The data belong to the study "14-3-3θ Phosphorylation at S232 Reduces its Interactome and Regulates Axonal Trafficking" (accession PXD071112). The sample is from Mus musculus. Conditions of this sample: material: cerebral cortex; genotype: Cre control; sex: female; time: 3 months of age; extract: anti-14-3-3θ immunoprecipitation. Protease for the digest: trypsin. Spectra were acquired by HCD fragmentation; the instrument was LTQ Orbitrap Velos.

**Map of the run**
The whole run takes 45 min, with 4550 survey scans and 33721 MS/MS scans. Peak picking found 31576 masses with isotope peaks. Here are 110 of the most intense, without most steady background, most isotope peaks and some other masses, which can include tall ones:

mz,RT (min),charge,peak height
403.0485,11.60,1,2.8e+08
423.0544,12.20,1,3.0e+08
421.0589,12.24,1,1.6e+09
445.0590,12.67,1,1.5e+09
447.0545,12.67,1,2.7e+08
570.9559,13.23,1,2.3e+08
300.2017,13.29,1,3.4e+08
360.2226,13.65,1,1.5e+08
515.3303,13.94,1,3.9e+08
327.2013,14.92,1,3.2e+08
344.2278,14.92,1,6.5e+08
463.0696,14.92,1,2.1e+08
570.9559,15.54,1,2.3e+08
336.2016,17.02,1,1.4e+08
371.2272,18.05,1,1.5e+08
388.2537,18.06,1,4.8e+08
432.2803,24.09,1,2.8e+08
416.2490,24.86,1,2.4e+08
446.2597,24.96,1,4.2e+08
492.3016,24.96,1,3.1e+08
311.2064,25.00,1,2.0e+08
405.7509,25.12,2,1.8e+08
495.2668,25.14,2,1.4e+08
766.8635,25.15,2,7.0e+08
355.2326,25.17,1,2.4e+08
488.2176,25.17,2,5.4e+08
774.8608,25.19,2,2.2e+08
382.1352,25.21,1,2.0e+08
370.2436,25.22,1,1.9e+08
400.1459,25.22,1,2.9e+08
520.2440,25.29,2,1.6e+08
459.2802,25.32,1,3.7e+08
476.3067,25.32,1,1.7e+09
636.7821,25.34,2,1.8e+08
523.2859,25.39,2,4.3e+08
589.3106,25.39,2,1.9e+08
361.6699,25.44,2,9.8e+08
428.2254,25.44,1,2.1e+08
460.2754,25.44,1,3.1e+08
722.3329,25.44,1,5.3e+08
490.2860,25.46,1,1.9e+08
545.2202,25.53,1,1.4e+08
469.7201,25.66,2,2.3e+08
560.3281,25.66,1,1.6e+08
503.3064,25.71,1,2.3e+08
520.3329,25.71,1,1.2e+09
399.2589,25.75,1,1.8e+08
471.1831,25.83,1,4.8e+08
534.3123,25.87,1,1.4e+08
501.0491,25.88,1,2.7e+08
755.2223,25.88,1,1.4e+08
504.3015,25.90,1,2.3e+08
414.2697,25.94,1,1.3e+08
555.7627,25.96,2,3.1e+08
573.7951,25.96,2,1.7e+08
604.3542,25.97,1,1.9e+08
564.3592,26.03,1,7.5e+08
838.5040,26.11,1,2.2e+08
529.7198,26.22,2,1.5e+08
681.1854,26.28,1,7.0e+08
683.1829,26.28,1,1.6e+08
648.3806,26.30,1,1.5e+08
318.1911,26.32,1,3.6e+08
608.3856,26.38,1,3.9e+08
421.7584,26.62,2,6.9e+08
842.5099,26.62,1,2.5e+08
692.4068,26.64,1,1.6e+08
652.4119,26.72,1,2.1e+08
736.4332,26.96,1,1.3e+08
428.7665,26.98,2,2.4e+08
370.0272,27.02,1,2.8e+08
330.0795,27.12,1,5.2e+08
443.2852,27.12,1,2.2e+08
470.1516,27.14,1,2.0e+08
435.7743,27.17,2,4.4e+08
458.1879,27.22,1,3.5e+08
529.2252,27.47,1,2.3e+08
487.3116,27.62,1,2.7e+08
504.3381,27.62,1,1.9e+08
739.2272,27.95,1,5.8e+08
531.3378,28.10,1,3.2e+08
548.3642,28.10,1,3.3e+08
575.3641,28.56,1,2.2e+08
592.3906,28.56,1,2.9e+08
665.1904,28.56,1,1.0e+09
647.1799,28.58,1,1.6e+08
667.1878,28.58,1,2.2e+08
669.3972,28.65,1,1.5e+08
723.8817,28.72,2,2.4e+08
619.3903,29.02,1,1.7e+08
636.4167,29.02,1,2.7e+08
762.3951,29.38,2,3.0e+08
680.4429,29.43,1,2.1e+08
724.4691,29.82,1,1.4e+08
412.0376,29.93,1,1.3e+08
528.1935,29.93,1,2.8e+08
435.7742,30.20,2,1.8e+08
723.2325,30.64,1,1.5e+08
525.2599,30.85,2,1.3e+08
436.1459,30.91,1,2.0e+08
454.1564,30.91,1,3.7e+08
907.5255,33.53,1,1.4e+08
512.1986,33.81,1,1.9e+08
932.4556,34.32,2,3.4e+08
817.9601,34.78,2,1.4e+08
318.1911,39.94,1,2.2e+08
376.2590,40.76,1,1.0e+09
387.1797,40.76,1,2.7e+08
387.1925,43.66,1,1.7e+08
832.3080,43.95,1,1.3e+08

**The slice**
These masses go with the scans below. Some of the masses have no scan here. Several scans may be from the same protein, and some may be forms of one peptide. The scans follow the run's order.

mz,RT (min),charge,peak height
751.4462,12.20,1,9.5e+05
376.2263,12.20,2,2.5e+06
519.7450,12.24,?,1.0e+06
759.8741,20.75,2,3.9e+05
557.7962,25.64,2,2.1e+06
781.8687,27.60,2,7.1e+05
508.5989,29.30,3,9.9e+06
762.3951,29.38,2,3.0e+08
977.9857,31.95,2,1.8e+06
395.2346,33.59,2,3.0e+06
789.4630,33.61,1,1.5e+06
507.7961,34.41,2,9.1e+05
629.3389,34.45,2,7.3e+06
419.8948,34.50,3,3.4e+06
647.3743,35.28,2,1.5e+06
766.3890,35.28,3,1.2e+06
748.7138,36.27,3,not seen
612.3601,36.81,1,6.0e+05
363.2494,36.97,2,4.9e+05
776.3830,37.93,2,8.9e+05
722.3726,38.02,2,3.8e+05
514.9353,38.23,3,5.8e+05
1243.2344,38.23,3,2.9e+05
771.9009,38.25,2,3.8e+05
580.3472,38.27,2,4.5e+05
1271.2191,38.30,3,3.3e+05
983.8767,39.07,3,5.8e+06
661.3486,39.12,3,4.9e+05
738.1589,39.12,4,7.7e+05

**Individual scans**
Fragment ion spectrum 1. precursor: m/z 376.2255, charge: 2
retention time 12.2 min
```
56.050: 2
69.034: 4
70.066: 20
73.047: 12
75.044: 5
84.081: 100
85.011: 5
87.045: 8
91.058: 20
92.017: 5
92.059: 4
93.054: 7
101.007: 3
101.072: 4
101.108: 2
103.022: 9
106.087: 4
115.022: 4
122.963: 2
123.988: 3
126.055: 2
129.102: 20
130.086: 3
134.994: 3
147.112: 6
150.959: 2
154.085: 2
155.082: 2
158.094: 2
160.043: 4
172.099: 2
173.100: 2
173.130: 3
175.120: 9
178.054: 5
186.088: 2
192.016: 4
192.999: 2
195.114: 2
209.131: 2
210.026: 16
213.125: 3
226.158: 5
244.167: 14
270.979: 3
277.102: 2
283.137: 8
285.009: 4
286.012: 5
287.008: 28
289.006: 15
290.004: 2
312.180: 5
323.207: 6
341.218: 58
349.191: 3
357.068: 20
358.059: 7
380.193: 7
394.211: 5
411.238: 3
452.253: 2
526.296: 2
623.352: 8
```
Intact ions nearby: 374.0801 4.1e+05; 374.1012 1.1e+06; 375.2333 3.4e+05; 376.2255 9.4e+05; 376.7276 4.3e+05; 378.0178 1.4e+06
Explained peaks:
y1	147.112
y2	244.167
y3	341.218
y5	526.296
y6	623.352
y6²⁺	312.180
b2	226.158
b4	411.238
y1-H2O	129.102
y1-NH3	130.086
y3-H2O	323.207
y4-NH3	452.253
b2-NH3	209.131
b4-NH3	394.211
a1	101.108
internal-PGQP	380.193
P immonium	70.066
K-NH3 immonium	84.081
Q immonium	101.072
Proposed sequence: KPGQPPK 0.95
Source protein: a variant or close relative of Kappa light chain C_region (Q65ZC0)

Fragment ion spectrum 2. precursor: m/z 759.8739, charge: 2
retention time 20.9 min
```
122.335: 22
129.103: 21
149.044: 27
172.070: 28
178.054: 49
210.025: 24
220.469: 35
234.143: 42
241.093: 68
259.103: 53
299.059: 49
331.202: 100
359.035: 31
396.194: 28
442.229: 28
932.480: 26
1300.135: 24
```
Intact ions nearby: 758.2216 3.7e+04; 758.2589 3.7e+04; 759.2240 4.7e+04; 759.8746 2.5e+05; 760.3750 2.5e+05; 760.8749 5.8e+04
Explained peaks:
y2	234.143
y3	331.202
y9	932.480
b2	172.070
b3	259.103
y1-H2O	129.103
y4-NH3	442.229
b3-H2O	241.093
Proposed sequence: GNSVTQGVDTTQPSK 0.90

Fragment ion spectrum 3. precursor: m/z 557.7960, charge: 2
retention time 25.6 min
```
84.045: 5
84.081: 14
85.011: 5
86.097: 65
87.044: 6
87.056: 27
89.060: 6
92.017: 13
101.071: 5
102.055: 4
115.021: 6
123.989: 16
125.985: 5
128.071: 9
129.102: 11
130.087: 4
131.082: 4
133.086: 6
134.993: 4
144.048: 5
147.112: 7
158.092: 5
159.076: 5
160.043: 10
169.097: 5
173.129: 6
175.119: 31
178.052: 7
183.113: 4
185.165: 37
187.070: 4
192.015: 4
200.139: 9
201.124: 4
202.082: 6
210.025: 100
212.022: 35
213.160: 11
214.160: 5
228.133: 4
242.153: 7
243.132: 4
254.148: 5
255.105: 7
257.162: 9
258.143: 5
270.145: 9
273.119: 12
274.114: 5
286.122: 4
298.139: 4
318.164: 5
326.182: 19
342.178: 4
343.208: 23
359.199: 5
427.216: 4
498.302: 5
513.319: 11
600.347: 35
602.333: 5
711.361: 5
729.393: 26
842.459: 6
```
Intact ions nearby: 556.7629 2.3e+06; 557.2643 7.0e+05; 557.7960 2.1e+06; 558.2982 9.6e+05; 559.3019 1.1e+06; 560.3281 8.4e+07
Explained peaks:
y1	175.119
y3	343.208
y5	513.319
y5²⁺	257.162
y6	600.347
y7	729.393
b2	159.076
b3	273.119
y1-NH3	158.092
y3-NH3	326.182
b3-H2O	255.105
a2	131.082
internal-SGI	258.143
E-H2O immonium	84.045
L/I immonium	86.097
N immonium	87.056
E immonium	102.055
Proposed sequence: ASNLESGIPAR 0.99
Source protein: Ig kappa chain V-III region PC 3741/TEPC 111 (P01660)

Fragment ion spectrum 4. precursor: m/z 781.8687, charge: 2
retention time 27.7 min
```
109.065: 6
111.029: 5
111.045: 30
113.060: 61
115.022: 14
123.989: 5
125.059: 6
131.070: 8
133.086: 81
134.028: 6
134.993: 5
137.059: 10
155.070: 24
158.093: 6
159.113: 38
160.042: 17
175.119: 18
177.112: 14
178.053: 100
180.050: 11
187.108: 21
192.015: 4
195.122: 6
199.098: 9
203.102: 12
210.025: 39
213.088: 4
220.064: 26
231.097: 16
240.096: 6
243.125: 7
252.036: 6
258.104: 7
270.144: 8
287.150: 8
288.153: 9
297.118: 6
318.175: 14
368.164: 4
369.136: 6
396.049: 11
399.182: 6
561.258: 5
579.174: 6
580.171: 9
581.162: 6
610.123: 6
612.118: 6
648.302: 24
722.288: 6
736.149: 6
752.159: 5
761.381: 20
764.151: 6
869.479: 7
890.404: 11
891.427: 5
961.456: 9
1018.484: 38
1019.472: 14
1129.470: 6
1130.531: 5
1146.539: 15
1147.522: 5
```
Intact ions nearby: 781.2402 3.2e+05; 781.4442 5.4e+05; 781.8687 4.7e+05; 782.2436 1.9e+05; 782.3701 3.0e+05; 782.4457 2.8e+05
Explained peaks:
y1	175.119
y2	318.175
y4	561.258
y5	648.302
y6	761.381
y7	890.404
y8	961.456
y9	1018.484
y10	1146.539
b2	187.108
b3	288.153
y1-NH3	158.093
b3-H2O	270.144
b4-H2O	399.182
a2	159.113
Proposed sequence: SVTEQGAELSNEE(+14.02)R 0.80 or SVTEQGAELSNE(+14.02)ER 0.05
Same sequence; the site is what is uncertain.
Source protein: 14-3-3 protein zeta/delta (Ywhaz, P63101)

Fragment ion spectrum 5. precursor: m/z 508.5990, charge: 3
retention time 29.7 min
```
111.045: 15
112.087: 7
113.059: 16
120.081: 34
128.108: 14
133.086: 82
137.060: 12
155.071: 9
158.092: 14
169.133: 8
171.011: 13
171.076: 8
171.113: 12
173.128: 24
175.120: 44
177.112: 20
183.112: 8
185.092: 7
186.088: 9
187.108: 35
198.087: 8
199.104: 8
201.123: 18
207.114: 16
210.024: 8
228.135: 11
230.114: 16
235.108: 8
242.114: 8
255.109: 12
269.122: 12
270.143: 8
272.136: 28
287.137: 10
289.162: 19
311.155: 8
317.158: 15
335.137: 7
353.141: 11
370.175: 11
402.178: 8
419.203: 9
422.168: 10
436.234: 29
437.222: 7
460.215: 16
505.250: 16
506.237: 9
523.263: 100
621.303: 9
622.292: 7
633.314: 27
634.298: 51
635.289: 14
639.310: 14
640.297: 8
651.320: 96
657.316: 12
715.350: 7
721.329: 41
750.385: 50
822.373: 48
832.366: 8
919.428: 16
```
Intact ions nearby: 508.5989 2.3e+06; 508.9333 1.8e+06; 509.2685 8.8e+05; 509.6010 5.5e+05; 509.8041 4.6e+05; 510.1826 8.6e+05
Explained peaks:
y1	175.120
y2	289.162
y3	436.234
y4	523.263
y5	651.320
y6	750.385
b2	201.123
y1-NH3	158.092
y2-NH3	272.136
y3-NH3	419.203
y4-H2O	505.250
y4-NH3	506.237
y5-H2O	633.314
y5-NH3	634.298
y5-H2O²⁺	317.158
b2-H2O	183.112
b7-H2O	657.316
a2	173.128
internal-QG	186.088
internal-SV	187.108
internal-SF-CO	207.114
internal-VQ	228.135
internal-TQ	230.114
internal-SF	235.108
internal-TQG-H2O	269.122
internal-TQG	287.137
R-NH3 immonium	112.087
F immonium	120.081
Proposed sequence: VTQGTTSVVQSFNR 0.99

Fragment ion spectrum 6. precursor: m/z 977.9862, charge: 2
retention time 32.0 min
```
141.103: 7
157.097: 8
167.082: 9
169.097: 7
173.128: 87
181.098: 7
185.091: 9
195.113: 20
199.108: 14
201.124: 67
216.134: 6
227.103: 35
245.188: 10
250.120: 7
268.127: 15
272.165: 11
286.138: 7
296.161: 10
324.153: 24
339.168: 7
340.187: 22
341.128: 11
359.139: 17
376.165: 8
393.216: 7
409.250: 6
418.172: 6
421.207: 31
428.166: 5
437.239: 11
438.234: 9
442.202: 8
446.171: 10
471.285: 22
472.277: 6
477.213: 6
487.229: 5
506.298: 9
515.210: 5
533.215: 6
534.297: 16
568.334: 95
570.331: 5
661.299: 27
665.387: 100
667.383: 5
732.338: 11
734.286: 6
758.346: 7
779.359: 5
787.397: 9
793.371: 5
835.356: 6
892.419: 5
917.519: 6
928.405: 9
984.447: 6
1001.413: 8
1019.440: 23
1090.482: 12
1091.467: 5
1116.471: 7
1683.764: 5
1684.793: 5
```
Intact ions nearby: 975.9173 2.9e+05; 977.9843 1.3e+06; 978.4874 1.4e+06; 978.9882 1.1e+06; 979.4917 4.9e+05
Explained peaks:
y2	245.188
y4	471.285
y5	568.334
y6	665.387
b2	201.124
b3	272.165
b5-H2O	438.234
a2	173.128
internal-AP-CO	141.103
internal-PS-CO	157.097
internal-PS-H2O	167.082
internal-AP	169.097
internal-PT-H2O	181.098
internal-PS	185.091
internal-PP	195.113
internal-PT	199.108
internal-SK	216.134
internal-PE	227.103
internal-PST	286.138
internal-PEL	340.187
internal-PTC(+57.02)-H2O	341.128
internal-PTC(+57.02)	359.139
internal-C(+57.02)SK	376.165
internal-PPPE	421.207
internal-PPEL	437.239
internal-PSTC(+57.02)	446.171
internal-TC(+57.02)SK	477.213
internal-PPPEL	534.297
internal-PSTC(+57.02)SK	661.299
Proposed sequence: TVAPSTC(+57.02)SKPTC(+57.02)PPPELL 0.75

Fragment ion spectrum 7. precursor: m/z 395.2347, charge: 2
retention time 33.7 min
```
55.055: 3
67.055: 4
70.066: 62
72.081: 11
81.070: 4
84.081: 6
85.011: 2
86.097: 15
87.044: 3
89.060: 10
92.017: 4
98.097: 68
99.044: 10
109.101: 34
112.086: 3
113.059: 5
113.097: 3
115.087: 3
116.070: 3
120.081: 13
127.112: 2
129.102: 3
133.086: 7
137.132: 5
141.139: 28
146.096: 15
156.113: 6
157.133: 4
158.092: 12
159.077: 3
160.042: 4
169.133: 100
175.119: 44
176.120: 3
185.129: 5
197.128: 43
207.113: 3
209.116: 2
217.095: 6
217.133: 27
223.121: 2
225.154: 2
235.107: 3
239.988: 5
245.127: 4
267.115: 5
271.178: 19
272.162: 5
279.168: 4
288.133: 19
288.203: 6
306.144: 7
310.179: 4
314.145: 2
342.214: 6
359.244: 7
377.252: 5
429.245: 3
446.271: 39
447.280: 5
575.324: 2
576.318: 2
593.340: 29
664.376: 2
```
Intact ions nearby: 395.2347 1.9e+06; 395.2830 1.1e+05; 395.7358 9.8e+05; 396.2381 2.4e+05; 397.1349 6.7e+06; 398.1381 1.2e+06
Explained peaks:
y1	175.119
y2	288.203
y4	446.271
y5	593.340
y6	664.376
b2	197.128
y1-NH3	158.092
y2-NH3	271.178
y3-NH3	342.214
y4-NH3	429.245
y5-H2O	575.324
y5-NH3	576.318
a1	98.097
a2	169.133
internal-AL-CO	157.133
internal-SA	159.077
internal-AL	185.129
internal-FS-CO	207.113
internal-FS	235.107
internal-SAL	272.162
internal-AFS-H2O	288.133
internal-AFS	306.144
V immonium	72.081
L/I immonium	86.097
R-NH3 immonium	112.086
F immonium	120.081
y1+i	176.120
Proposed sequence: (+26.02)-VAFSALR 0.90
Source protein: Complement C1q subcomponent subunit B (C1qb, P14106) (or a close relative)

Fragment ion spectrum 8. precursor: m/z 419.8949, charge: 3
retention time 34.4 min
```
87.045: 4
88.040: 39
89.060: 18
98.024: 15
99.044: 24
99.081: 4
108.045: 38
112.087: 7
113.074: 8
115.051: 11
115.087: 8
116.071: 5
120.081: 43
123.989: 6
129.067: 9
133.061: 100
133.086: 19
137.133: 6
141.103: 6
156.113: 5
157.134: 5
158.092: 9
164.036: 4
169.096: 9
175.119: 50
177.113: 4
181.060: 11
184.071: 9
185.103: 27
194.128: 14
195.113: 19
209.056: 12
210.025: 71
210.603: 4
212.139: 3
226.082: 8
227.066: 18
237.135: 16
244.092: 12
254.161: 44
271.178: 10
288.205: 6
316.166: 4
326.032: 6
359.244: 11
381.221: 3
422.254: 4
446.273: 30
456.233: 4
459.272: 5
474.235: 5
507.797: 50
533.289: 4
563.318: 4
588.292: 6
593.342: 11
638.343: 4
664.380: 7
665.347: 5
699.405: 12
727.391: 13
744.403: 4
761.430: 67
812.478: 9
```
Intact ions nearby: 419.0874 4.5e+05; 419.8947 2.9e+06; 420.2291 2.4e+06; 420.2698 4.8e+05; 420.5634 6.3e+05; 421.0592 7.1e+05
Explained peaks:
y1	175.119
y2	288.205
y3	359.244
y4	446.273
y5	593.342
y6	664.380
y7	761.430
y7²⁺	381.221
y8²⁺	459.272
y9²⁺	507.797
b2	244.092
y1-NH3	158.092
y2-NH3	271.178
y7-NH3	744.403
y10-NH3²⁺	563.318
b2-H2O	226.082
b2-NH3	227.066
a1	88.040
internal-PAF	316.166
internal-PRPA	422.254
internal-PAFSA	474.235
R-NH3 immonium	112.087
F immonium	120.081
Proposed sequence: DQPRPAFSAIR 0.99
Source protein: Complement C1q subcomponent subunit A (C1qa, P98086)

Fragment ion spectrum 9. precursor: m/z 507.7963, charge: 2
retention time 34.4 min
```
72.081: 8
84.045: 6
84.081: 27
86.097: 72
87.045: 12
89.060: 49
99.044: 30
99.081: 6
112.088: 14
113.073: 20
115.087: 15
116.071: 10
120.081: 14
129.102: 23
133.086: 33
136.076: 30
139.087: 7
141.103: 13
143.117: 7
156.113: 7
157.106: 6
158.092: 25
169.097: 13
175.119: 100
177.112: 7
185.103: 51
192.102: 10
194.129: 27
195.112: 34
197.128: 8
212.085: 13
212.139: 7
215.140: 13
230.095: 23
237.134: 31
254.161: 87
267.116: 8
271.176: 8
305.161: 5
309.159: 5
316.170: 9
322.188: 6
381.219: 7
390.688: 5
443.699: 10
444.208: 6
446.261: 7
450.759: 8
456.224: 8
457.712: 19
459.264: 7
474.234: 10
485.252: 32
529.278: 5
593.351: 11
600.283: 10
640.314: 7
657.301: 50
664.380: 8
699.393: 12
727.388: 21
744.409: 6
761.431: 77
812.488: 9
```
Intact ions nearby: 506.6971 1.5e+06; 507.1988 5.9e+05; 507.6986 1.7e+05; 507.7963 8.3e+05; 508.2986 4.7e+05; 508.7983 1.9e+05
Against scan 8, the neutral mass is about 243.08 Da lighter. Shared peaks include scan 8's y1, y6, y7 and y7²⁺.
Explained peaks:
y1	175.119
y6	664.380
y7	761.431
y7²⁺	381.219
b2	254.161
b7	727.388
y1-NH3	158.092
y2-NH3	271.176
y7-NH3	744.409
y8-NH3²⁺	450.759
b2-NH3	237.134
a7	699.393
internal-PAFSA	474.234
L/I immonium	86.097
R-NH3 immonium	112.088
F immonium	120.081
Proposed sequence: PRPAFSAIR 0.99
Source protein: Complement C1q subcomponent subunit A (C1qa, P98086)

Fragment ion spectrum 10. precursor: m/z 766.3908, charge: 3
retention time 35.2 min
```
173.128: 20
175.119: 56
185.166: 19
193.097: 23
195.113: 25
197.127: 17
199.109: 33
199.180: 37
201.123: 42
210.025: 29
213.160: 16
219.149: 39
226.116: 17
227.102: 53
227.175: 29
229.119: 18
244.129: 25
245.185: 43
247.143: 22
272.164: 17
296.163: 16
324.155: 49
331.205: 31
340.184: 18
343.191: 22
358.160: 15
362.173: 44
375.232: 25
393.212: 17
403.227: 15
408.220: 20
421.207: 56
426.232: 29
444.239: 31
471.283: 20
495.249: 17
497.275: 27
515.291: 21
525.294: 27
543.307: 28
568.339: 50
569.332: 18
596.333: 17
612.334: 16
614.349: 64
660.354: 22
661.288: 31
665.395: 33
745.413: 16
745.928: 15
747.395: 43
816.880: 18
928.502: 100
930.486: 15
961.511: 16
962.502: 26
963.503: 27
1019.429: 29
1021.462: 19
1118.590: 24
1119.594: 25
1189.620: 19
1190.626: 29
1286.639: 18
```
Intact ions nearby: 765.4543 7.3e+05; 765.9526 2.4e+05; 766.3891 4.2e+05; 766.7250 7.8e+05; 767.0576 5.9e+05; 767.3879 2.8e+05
Explained peaks:
y2	245.185
y4	471.283
y5	568.339
y6	665.395
b3	343.191
b4	444.239
b5	543.307
b5²⁺	272.164
b6	614.349
b15²⁺	816.880
y2-H2O	227.175
b4-H2O	426.232
b5-H2O	525.294
b6-H2O	596.333
internal-PPE	324.155
internal-PEL	340.184
internal-PPPE	421.207
Proposed sequence: VDKTVAPSTC(+57.02)SKPTC(+57.02)PPPELL 0.90

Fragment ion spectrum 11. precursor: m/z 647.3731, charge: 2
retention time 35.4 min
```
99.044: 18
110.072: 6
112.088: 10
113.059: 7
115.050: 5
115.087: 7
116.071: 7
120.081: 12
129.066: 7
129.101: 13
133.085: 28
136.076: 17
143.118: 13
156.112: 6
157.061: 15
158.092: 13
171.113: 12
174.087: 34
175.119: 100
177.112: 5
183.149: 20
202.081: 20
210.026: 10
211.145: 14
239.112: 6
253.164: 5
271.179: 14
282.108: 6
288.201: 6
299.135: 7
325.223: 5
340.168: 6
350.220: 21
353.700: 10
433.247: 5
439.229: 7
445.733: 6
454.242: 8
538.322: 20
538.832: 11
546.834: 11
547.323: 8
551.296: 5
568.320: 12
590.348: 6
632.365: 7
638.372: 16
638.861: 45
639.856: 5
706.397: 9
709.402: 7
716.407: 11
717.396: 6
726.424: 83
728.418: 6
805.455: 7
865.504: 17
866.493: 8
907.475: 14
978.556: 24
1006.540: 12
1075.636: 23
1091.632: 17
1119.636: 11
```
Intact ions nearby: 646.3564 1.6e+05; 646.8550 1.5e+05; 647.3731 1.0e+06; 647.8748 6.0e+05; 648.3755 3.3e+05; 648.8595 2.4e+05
Explained peaks:
y1	175.119
y2	288.201
y6	726.424
y9²⁺	546.834
y10²⁺	590.348
b2	202.081
b3	299.135
b5	568.320
b8	907.475
b8²⁺	454.242
b9	1006.540
b10	1119.636
y1-NH3	158.092
y2-NH3	271.179
y6-NH3	709.402
y7-NH3	865.504
y7-NH3²⁺	433.247
y9-NH3	1075.636
y9-NH3²⁺	538.322
b3-NH3	282.108
b5-NH3	551.296
b8-NH3²⁺	445.733
a2	174.087
a10	1091.632
parent-H2O²⁺	638.372
parent-NH3²⁺	638.861
internal-PL-CO	183.149
internal-PL	211.145
internal-PNQV	439.229
internal-PLRPNQ	706.397
R-NH3 immonium	112.088
Proposed sequence: NSPLRPNQVIR 0.99
Source protein: Complement C1q subcomponent subunit B (C1qb, P14106)

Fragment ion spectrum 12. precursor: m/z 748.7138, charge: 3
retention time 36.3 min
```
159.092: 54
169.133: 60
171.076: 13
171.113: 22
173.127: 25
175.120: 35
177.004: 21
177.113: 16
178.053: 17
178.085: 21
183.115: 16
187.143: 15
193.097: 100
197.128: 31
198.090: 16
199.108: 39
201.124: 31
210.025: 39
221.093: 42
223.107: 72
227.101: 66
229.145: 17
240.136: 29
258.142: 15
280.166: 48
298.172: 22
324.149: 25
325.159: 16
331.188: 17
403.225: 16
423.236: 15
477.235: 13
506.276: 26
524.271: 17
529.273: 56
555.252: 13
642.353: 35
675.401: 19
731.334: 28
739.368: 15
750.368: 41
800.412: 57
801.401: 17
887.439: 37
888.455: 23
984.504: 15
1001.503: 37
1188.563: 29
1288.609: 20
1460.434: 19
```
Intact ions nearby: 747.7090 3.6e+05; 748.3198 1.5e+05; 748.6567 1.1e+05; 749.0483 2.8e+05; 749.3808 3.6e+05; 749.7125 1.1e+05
Explained peaks:
y1	175.120
y5	529.273
y6	642.353
y8	800.412
y10	1001.503
y12	1288.609
b2	221.093
a2	193.097
internal-PEPVT	524.271
W immonium	159.092
Proposed sequence: GYLPEPVTVTWNSGTLTN(-17.03)GVR 0.35

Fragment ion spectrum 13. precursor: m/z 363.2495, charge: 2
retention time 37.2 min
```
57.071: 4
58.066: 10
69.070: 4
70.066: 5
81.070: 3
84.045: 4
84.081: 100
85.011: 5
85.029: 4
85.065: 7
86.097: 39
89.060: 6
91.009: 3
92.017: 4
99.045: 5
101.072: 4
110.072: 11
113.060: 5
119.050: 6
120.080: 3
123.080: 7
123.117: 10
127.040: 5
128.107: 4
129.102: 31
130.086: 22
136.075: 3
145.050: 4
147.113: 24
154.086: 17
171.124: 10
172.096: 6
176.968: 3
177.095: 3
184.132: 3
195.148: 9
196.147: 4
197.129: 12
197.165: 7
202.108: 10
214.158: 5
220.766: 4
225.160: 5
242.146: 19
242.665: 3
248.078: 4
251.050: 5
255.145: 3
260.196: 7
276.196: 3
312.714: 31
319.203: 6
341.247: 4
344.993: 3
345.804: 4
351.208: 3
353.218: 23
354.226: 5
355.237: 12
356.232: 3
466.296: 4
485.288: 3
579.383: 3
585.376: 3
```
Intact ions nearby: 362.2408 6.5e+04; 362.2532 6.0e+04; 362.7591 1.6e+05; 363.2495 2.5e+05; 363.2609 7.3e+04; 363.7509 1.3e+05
Explained peaks:
y1	147.113
y2	260.196
b1	84.045
b2	197.129
b5	466.296
b6	579.383
y1-H2O	129.102
y1-NH3	130.086
K-NH3 immonium	84.081
L/I immonium	86.097
Proposed sequence: (+26.02)-GILVGIK 0.45 or (+26.02)-GLLVGLK 0.45
The I/L forms fit the peaks equally well.
Source protein: Fructose-bisphosphate aldolase C (Aldoc, P05063) (or a close relative)

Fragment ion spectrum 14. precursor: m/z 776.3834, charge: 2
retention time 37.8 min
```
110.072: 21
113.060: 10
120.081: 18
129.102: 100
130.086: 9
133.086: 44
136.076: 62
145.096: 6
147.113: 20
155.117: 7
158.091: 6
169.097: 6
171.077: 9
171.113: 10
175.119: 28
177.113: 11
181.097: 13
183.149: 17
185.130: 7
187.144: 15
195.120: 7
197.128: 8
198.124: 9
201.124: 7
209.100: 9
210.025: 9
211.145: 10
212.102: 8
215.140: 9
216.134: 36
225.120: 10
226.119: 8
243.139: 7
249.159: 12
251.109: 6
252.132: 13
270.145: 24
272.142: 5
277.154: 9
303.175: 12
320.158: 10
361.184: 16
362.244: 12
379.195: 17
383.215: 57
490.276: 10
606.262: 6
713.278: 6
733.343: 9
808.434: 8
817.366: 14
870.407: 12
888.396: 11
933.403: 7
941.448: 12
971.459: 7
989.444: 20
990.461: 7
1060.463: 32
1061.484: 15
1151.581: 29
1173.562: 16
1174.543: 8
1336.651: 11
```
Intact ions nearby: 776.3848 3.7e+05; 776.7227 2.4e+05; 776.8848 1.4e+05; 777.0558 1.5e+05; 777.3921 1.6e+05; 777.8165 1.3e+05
Explained peaks:
y1	175.119
y3	383.215
y7	817.366
y8	888.396
y9	989.444
y11	1173.562
b2	216.134
b3	379.195
y1-NH3	158.091
b2-H2O	198.124
b3-H2O	361.184
H immonium	110.072
Y immonium	136.076
Proposed sequence: SKYLATASTMDHAR 0.99
Source protein: Isoform 4 of Myelin basic protein (Mbp, P04370-4) (or a close relative)

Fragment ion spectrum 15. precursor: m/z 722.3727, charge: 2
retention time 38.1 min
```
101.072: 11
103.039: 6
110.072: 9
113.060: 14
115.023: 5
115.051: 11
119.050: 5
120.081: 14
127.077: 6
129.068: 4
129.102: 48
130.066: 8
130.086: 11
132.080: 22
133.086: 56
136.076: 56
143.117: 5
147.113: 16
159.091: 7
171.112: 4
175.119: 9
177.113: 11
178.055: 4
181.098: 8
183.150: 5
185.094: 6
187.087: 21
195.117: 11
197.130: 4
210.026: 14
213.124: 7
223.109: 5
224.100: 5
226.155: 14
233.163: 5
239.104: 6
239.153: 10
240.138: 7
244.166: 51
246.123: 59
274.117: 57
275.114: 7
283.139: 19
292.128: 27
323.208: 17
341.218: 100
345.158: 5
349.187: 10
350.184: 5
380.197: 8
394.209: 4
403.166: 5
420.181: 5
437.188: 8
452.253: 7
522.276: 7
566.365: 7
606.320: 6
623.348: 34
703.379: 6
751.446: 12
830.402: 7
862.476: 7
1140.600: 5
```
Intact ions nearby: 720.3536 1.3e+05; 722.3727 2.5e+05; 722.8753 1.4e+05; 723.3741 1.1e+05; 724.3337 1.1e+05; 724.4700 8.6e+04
Relative to scan 1, this peptide measures about 692.29 Da heavier. Recurring here: scan 1's y1, y2, y3 and y6.
Explained peaks:
y1	147.113
y2	244.166
y3	341.218
y6	623.348
y7	751.446
b2	274.117
y1-H2O	129.102
y1-NH3	130.086
y2-H2O	226.155
y3-H2O	323.208
y4-NH3	452.253
y6-NH3	606.320
y8-NH3	862.476
a2	246.123
internal-PGQ	283.139
internal-YQ	292.128
Q immonium	101.072
Y immonium	136.076
W immonium	159.091
Proposed sequence: SWYQQKPGQPPK 0.99

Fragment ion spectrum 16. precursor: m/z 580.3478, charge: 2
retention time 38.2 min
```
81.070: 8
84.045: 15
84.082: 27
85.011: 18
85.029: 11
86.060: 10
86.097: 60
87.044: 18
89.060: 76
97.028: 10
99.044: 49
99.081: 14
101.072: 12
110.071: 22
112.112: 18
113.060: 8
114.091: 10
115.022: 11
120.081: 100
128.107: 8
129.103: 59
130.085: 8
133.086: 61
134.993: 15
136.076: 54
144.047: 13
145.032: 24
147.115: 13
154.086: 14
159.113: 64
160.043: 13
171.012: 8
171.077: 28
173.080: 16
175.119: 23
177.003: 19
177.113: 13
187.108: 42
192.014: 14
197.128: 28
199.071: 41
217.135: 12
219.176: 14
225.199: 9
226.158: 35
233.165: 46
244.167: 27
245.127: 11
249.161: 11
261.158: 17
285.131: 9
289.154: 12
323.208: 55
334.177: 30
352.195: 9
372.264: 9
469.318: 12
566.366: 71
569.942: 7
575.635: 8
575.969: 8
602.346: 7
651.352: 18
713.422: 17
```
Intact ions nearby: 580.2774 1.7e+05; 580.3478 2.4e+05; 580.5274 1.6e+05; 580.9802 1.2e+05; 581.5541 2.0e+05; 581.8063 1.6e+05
Explained peaks:
y1	147.115
y2	244.167
y3	372.264
y4	469.318
y5	566.366
y6	713.422
b2	187.108
b3	334.177
y1-H2O	129.103
y1-NH3	130.085
y2-H2O	226.158
a2	159.113
internal-PPK	323.208
K-NH3 immonium	84.082
L/I immonium	86.097
F immonium	120.081
Proposed sequence: SVFLFPPKPK 0.50 or SVFIFPPKPK 0.50
The I/L forms fit the peaks equally well.

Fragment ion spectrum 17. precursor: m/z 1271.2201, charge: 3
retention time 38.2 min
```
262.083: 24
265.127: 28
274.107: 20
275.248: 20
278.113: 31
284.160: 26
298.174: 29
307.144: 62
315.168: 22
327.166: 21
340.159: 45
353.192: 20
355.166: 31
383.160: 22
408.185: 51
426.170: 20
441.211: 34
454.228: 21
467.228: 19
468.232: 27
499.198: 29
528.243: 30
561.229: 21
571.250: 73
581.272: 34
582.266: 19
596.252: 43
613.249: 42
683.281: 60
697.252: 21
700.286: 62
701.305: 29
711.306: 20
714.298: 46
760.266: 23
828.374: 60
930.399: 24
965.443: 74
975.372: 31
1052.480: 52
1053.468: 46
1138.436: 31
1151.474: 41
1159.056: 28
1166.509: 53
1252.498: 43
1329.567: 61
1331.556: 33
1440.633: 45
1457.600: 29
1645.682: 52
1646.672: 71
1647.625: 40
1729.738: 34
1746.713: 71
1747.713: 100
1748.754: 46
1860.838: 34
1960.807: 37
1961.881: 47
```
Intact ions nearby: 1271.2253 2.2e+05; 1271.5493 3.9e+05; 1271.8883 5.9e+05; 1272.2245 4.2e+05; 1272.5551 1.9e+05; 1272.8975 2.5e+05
Explained peaks:
y7²⁺	408.185
y19²⁺	1053.468
b7	828.374
b10²⁺	596.252
b30²⁺	1746.713
y17-NH3	1960.807
b23-H2O²⁺	1331.556
Proposed sequence: MADPRQEFDTMEDHAGDYTLLQDQEGDMDHGLK with an M+3 precursor 0.60
Source protein: Microtubule-associated protein tau (Mapt, P10637), if the peptide is right

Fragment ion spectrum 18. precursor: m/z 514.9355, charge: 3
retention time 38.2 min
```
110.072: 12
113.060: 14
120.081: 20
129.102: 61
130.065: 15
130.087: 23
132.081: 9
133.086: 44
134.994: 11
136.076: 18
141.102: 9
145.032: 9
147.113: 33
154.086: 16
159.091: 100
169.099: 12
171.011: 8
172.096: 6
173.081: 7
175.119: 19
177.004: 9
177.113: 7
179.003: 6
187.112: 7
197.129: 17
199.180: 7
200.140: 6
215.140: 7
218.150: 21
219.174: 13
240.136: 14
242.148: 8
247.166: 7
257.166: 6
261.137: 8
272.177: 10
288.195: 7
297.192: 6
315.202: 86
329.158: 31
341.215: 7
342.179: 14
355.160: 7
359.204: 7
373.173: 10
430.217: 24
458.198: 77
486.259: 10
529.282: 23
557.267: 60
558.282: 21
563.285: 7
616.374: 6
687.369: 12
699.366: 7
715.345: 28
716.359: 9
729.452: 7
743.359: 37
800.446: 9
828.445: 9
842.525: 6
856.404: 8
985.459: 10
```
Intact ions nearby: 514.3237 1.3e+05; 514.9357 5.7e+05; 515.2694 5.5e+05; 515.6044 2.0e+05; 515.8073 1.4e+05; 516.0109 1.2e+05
Explained peaks:
y1	147.113
y2	218.150
y3	315.202
y6	687.369
y7	800.446
b3	329.158
b4	458.198
b5	557.267
b6	743.359
b8	985.459
y1-H2O	129.102
y1-NH3	130.087
y2-H2O	200.140
y3-H2O	297.192
internal-EKD-H2O	355.160
internal-EKD	373.173
W immonium	159.091
Proposed sequence: RGDEVWIEKDPAK 0.99
Source protein: Complement C1q subcomponent subunit A (C1qa, P98086)

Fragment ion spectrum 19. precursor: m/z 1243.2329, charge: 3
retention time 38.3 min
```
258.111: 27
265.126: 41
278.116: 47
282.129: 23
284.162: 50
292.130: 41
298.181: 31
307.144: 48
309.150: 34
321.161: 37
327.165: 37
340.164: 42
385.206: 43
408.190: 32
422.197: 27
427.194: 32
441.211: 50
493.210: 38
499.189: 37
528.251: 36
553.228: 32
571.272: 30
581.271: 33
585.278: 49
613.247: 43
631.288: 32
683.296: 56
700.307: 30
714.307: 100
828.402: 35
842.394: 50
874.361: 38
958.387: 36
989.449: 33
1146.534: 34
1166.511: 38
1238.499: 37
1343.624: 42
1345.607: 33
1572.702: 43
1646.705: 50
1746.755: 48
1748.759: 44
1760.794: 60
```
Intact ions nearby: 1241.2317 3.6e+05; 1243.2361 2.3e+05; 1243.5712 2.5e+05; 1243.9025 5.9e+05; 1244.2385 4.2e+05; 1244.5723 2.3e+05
Explained peaks:
y2	321.161
y4	585.278
y6	842.394
y10	1343.624
y12	1572.702
y14	1760.794
b3	327.165
b4	441.211
b5	528.251
b7	714.307
b3-H2O	309.150
b6-H2O	581.271
internal-PQN	340.164
internal-PQNS	427.194
Proposed sequence: TPQNSADC(+57.02)TYNLSSTLTLTSTQYNSHKEYTC(+71.04)K 0.40

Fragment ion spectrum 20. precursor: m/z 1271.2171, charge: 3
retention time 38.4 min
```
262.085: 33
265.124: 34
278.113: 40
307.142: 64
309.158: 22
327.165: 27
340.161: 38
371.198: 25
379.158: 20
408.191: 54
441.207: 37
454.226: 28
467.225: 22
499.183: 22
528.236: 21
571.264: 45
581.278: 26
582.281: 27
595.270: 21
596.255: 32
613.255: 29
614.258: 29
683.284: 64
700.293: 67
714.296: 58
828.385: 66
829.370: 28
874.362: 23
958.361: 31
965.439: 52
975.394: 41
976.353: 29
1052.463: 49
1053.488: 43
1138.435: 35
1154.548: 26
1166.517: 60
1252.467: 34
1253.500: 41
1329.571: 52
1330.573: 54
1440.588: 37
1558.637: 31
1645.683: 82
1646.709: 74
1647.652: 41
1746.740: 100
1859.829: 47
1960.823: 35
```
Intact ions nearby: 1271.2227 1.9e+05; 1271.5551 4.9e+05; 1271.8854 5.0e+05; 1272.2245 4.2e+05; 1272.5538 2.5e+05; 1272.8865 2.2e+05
Explained peaks:
y7²⁺	408.191
y19²⁺	1053.488
b5	571.264
b10²⁺	596.255
b30²⁺	1746.740
y11-NH3²⁺	614.258
y17-NH3	1960.823
Proposed sequence: MADPRQEFDTMEDHAGDYTLLQDQEGDMDHGLK with an M+3 precursor 0.50
Source protein: Microtubule-associated protein tau (Mapt, P10637), if the peptide is right

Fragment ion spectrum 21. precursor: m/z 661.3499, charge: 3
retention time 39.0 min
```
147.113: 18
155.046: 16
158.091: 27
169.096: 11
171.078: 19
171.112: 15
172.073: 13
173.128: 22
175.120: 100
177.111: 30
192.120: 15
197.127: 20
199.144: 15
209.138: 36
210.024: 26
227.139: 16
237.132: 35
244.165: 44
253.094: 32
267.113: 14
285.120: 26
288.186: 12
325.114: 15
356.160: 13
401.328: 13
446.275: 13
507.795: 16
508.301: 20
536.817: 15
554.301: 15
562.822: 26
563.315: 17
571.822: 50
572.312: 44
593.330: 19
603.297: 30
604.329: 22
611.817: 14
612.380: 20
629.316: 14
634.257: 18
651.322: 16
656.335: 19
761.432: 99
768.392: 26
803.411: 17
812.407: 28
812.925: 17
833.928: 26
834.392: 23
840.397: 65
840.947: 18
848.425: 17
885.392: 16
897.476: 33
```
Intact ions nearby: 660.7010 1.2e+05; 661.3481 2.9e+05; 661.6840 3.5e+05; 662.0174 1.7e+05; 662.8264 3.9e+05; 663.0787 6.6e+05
Relative to scan 8, the neutral mass is about 724.37 Da heavier. Recurring here: that scan's y1, y4, y5, y7 and y9²⁺.
Explained peaks:
y1	175.120
y4	446.275
y5	593.330
y7	761.432
y9²⁺	507.795
y10²⁺	571.822
y16³⁺	604.329
b2	172.073
b3	285.120
b8	840.397
b15²⁺	812.407
y1-NH3	158.091
y10-H2O²⁺	562.822
y10-NH3²⁺	563.315
y15-NH3²⁺	840.947
y16-NH3²⁺	897.476
b2-NH3	155.046
b3-H2O	267.113
b4-NH3	325.114
b12-NH3²⁺	651.322
b15-H2O²⁺	803.411
internal-PA	169.096
internal-P(+15.99)G	171.078
y9²⁺+i	508.301
Proposed sequence: GNP(+15.99)GNIRDQPRPAFSAIR 0.85
Source protein: Complement C1q subcomponent subunit A (C1qa, P98086)

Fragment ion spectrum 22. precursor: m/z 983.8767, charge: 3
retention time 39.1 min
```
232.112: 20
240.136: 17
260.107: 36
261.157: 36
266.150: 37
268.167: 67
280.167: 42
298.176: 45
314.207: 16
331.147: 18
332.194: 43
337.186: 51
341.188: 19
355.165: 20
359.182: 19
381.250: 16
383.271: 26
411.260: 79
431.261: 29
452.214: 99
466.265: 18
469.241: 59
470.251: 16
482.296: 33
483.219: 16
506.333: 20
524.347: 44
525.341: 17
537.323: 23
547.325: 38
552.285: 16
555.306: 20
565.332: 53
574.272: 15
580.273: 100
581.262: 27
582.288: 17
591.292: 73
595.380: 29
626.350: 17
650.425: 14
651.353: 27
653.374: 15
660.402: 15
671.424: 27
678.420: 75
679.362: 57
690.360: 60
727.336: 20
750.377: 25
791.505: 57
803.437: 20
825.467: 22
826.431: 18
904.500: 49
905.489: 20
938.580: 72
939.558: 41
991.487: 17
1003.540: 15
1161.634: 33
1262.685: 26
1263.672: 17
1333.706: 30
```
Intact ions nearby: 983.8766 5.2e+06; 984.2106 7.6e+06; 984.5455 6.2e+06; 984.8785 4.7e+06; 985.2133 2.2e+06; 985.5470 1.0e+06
Explained peaks:
y2	261.157
y3	332.194
y4	431.261
y5	591.292
y6	690.360
y7	803.437
y8	904.500
y11	1161.634
y12	1262.685
y13	1333.706
b3	268.167
b5	466.265
b6	565.332
b7	678.420
b8	791.505
b9	938.580
y5-NH3	574.272
b6-H2O	547.325
b7-H2O	660.402
a7	650.425
internal-PAA	240.136
internal-PPA	266.150
internal-PTV-H2O	280.167
internal-PTV	298.176
internal-TVL	314.207
internal-PPAA	337.186
internal-PAAD	355.165
internal-PTVL	411.260
internal-PPAAD	452.214
internal-PAADQ	483.219
internal-PTVLI	524.347
internal-PPAADQ	580.273
internal-PAADQV	582.288
Proposed sequence: PVAPTVLIFPPAADQVATGTVTIVC(+57.02)VANK 0.99

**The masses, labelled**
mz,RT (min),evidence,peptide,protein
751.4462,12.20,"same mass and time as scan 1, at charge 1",KPGQPPK,a variant or close relative of Kappa light chain C_region (Q65ZC0)
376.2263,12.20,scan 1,KPGQPPK,a variant or close relative of Kappa light chain C_region (Q65ZC0)
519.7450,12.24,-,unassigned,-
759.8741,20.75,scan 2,GNSVTQGVDTTQPSK,-
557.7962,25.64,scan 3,ASNLESGIPAR,Ig kappa chain V-III region PC 3741/TEPC 111 (P01660)
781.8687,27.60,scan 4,SVTEQGAELSNEE(+14.02)R (site uncertain),Ywhaz
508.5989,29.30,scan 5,VTQGTTSVVQSFNR,-
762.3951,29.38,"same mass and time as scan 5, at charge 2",VTQGTTSVVQSFNR,-
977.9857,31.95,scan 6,TVAPSTC(+57.02)SKPTC(+57.02)PPPELL (uncertain),-
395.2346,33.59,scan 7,(+26.02)-VAFSALR,C1qb (or a close relative)
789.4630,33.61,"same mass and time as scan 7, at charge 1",(+26.02)-VAFSALR,C1qb (or a close relative)
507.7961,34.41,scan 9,PRPAFSAIR,C1qa
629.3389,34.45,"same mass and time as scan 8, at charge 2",DQPRPAFSAIR,C1qa
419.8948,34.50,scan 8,DQPRPAFSAIR,C1qa
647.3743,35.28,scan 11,NSPLRPNQVIR,C1qb
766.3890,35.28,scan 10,VDKTVAPSTC(+57.02)SKPTC(+57.02)PPPELL,-
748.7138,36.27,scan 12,GYLPEPVTVTWNSGTLTN(-17.03)GVR (only a guess),-
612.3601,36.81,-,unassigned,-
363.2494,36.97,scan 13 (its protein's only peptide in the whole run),(+26.02)-GILVGIK (I or L uncertain),Aldoc (or a close relative) (rests on one peptide)
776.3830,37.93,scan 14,SKYLATASTMDHAR,Mbp (or a close relative)
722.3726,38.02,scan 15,SWYQQKPGQPPK,-
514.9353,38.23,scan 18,RGDEVWIEKDPAK,C1qa
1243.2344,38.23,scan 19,TPQNSADC(+57.02)TYNLSSTLTLTSTQYNSHKEYTC(+71.04)K (only a guess),-
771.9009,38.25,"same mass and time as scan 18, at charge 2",RGDEVWIEKDPAK,C1qa
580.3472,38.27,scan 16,SVFLFPPKPK (I or L uncertain),-
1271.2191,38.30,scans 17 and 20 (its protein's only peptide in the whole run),MADPRQEFDTMEDHAGDYTLLQDQEGDMDHGLK with an M+3 precursor (uncertain),"Mapt, if the peptide is right (rests on one peptide)"
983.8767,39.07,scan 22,PVAPTVLIFPPAADQVATGTVTIVC(+57.02)VANK,-
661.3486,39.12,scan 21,GNP(+15.99)GNIRDQPRPAFSAIR,C1qa
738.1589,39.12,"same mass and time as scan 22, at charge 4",PVAPTVLIFPPAADQVATGTVTIVC(+57.02)VANK,-

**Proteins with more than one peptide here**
- Scans 7 and 11: 2 peptides of Complement C1q subcomponent subunit B (C1qb, P14106). These scans cover residues 120-126 and 129-139 of its 253 residues. 1 of the peptides could also come from a close relative.
- Scans 8, 9, 18 and 21: 4 peptides of Complement C1q subcomponent subunit A (C1qa, P98086). These scans cover residues 104-121 and 211-223 of its 245 residues.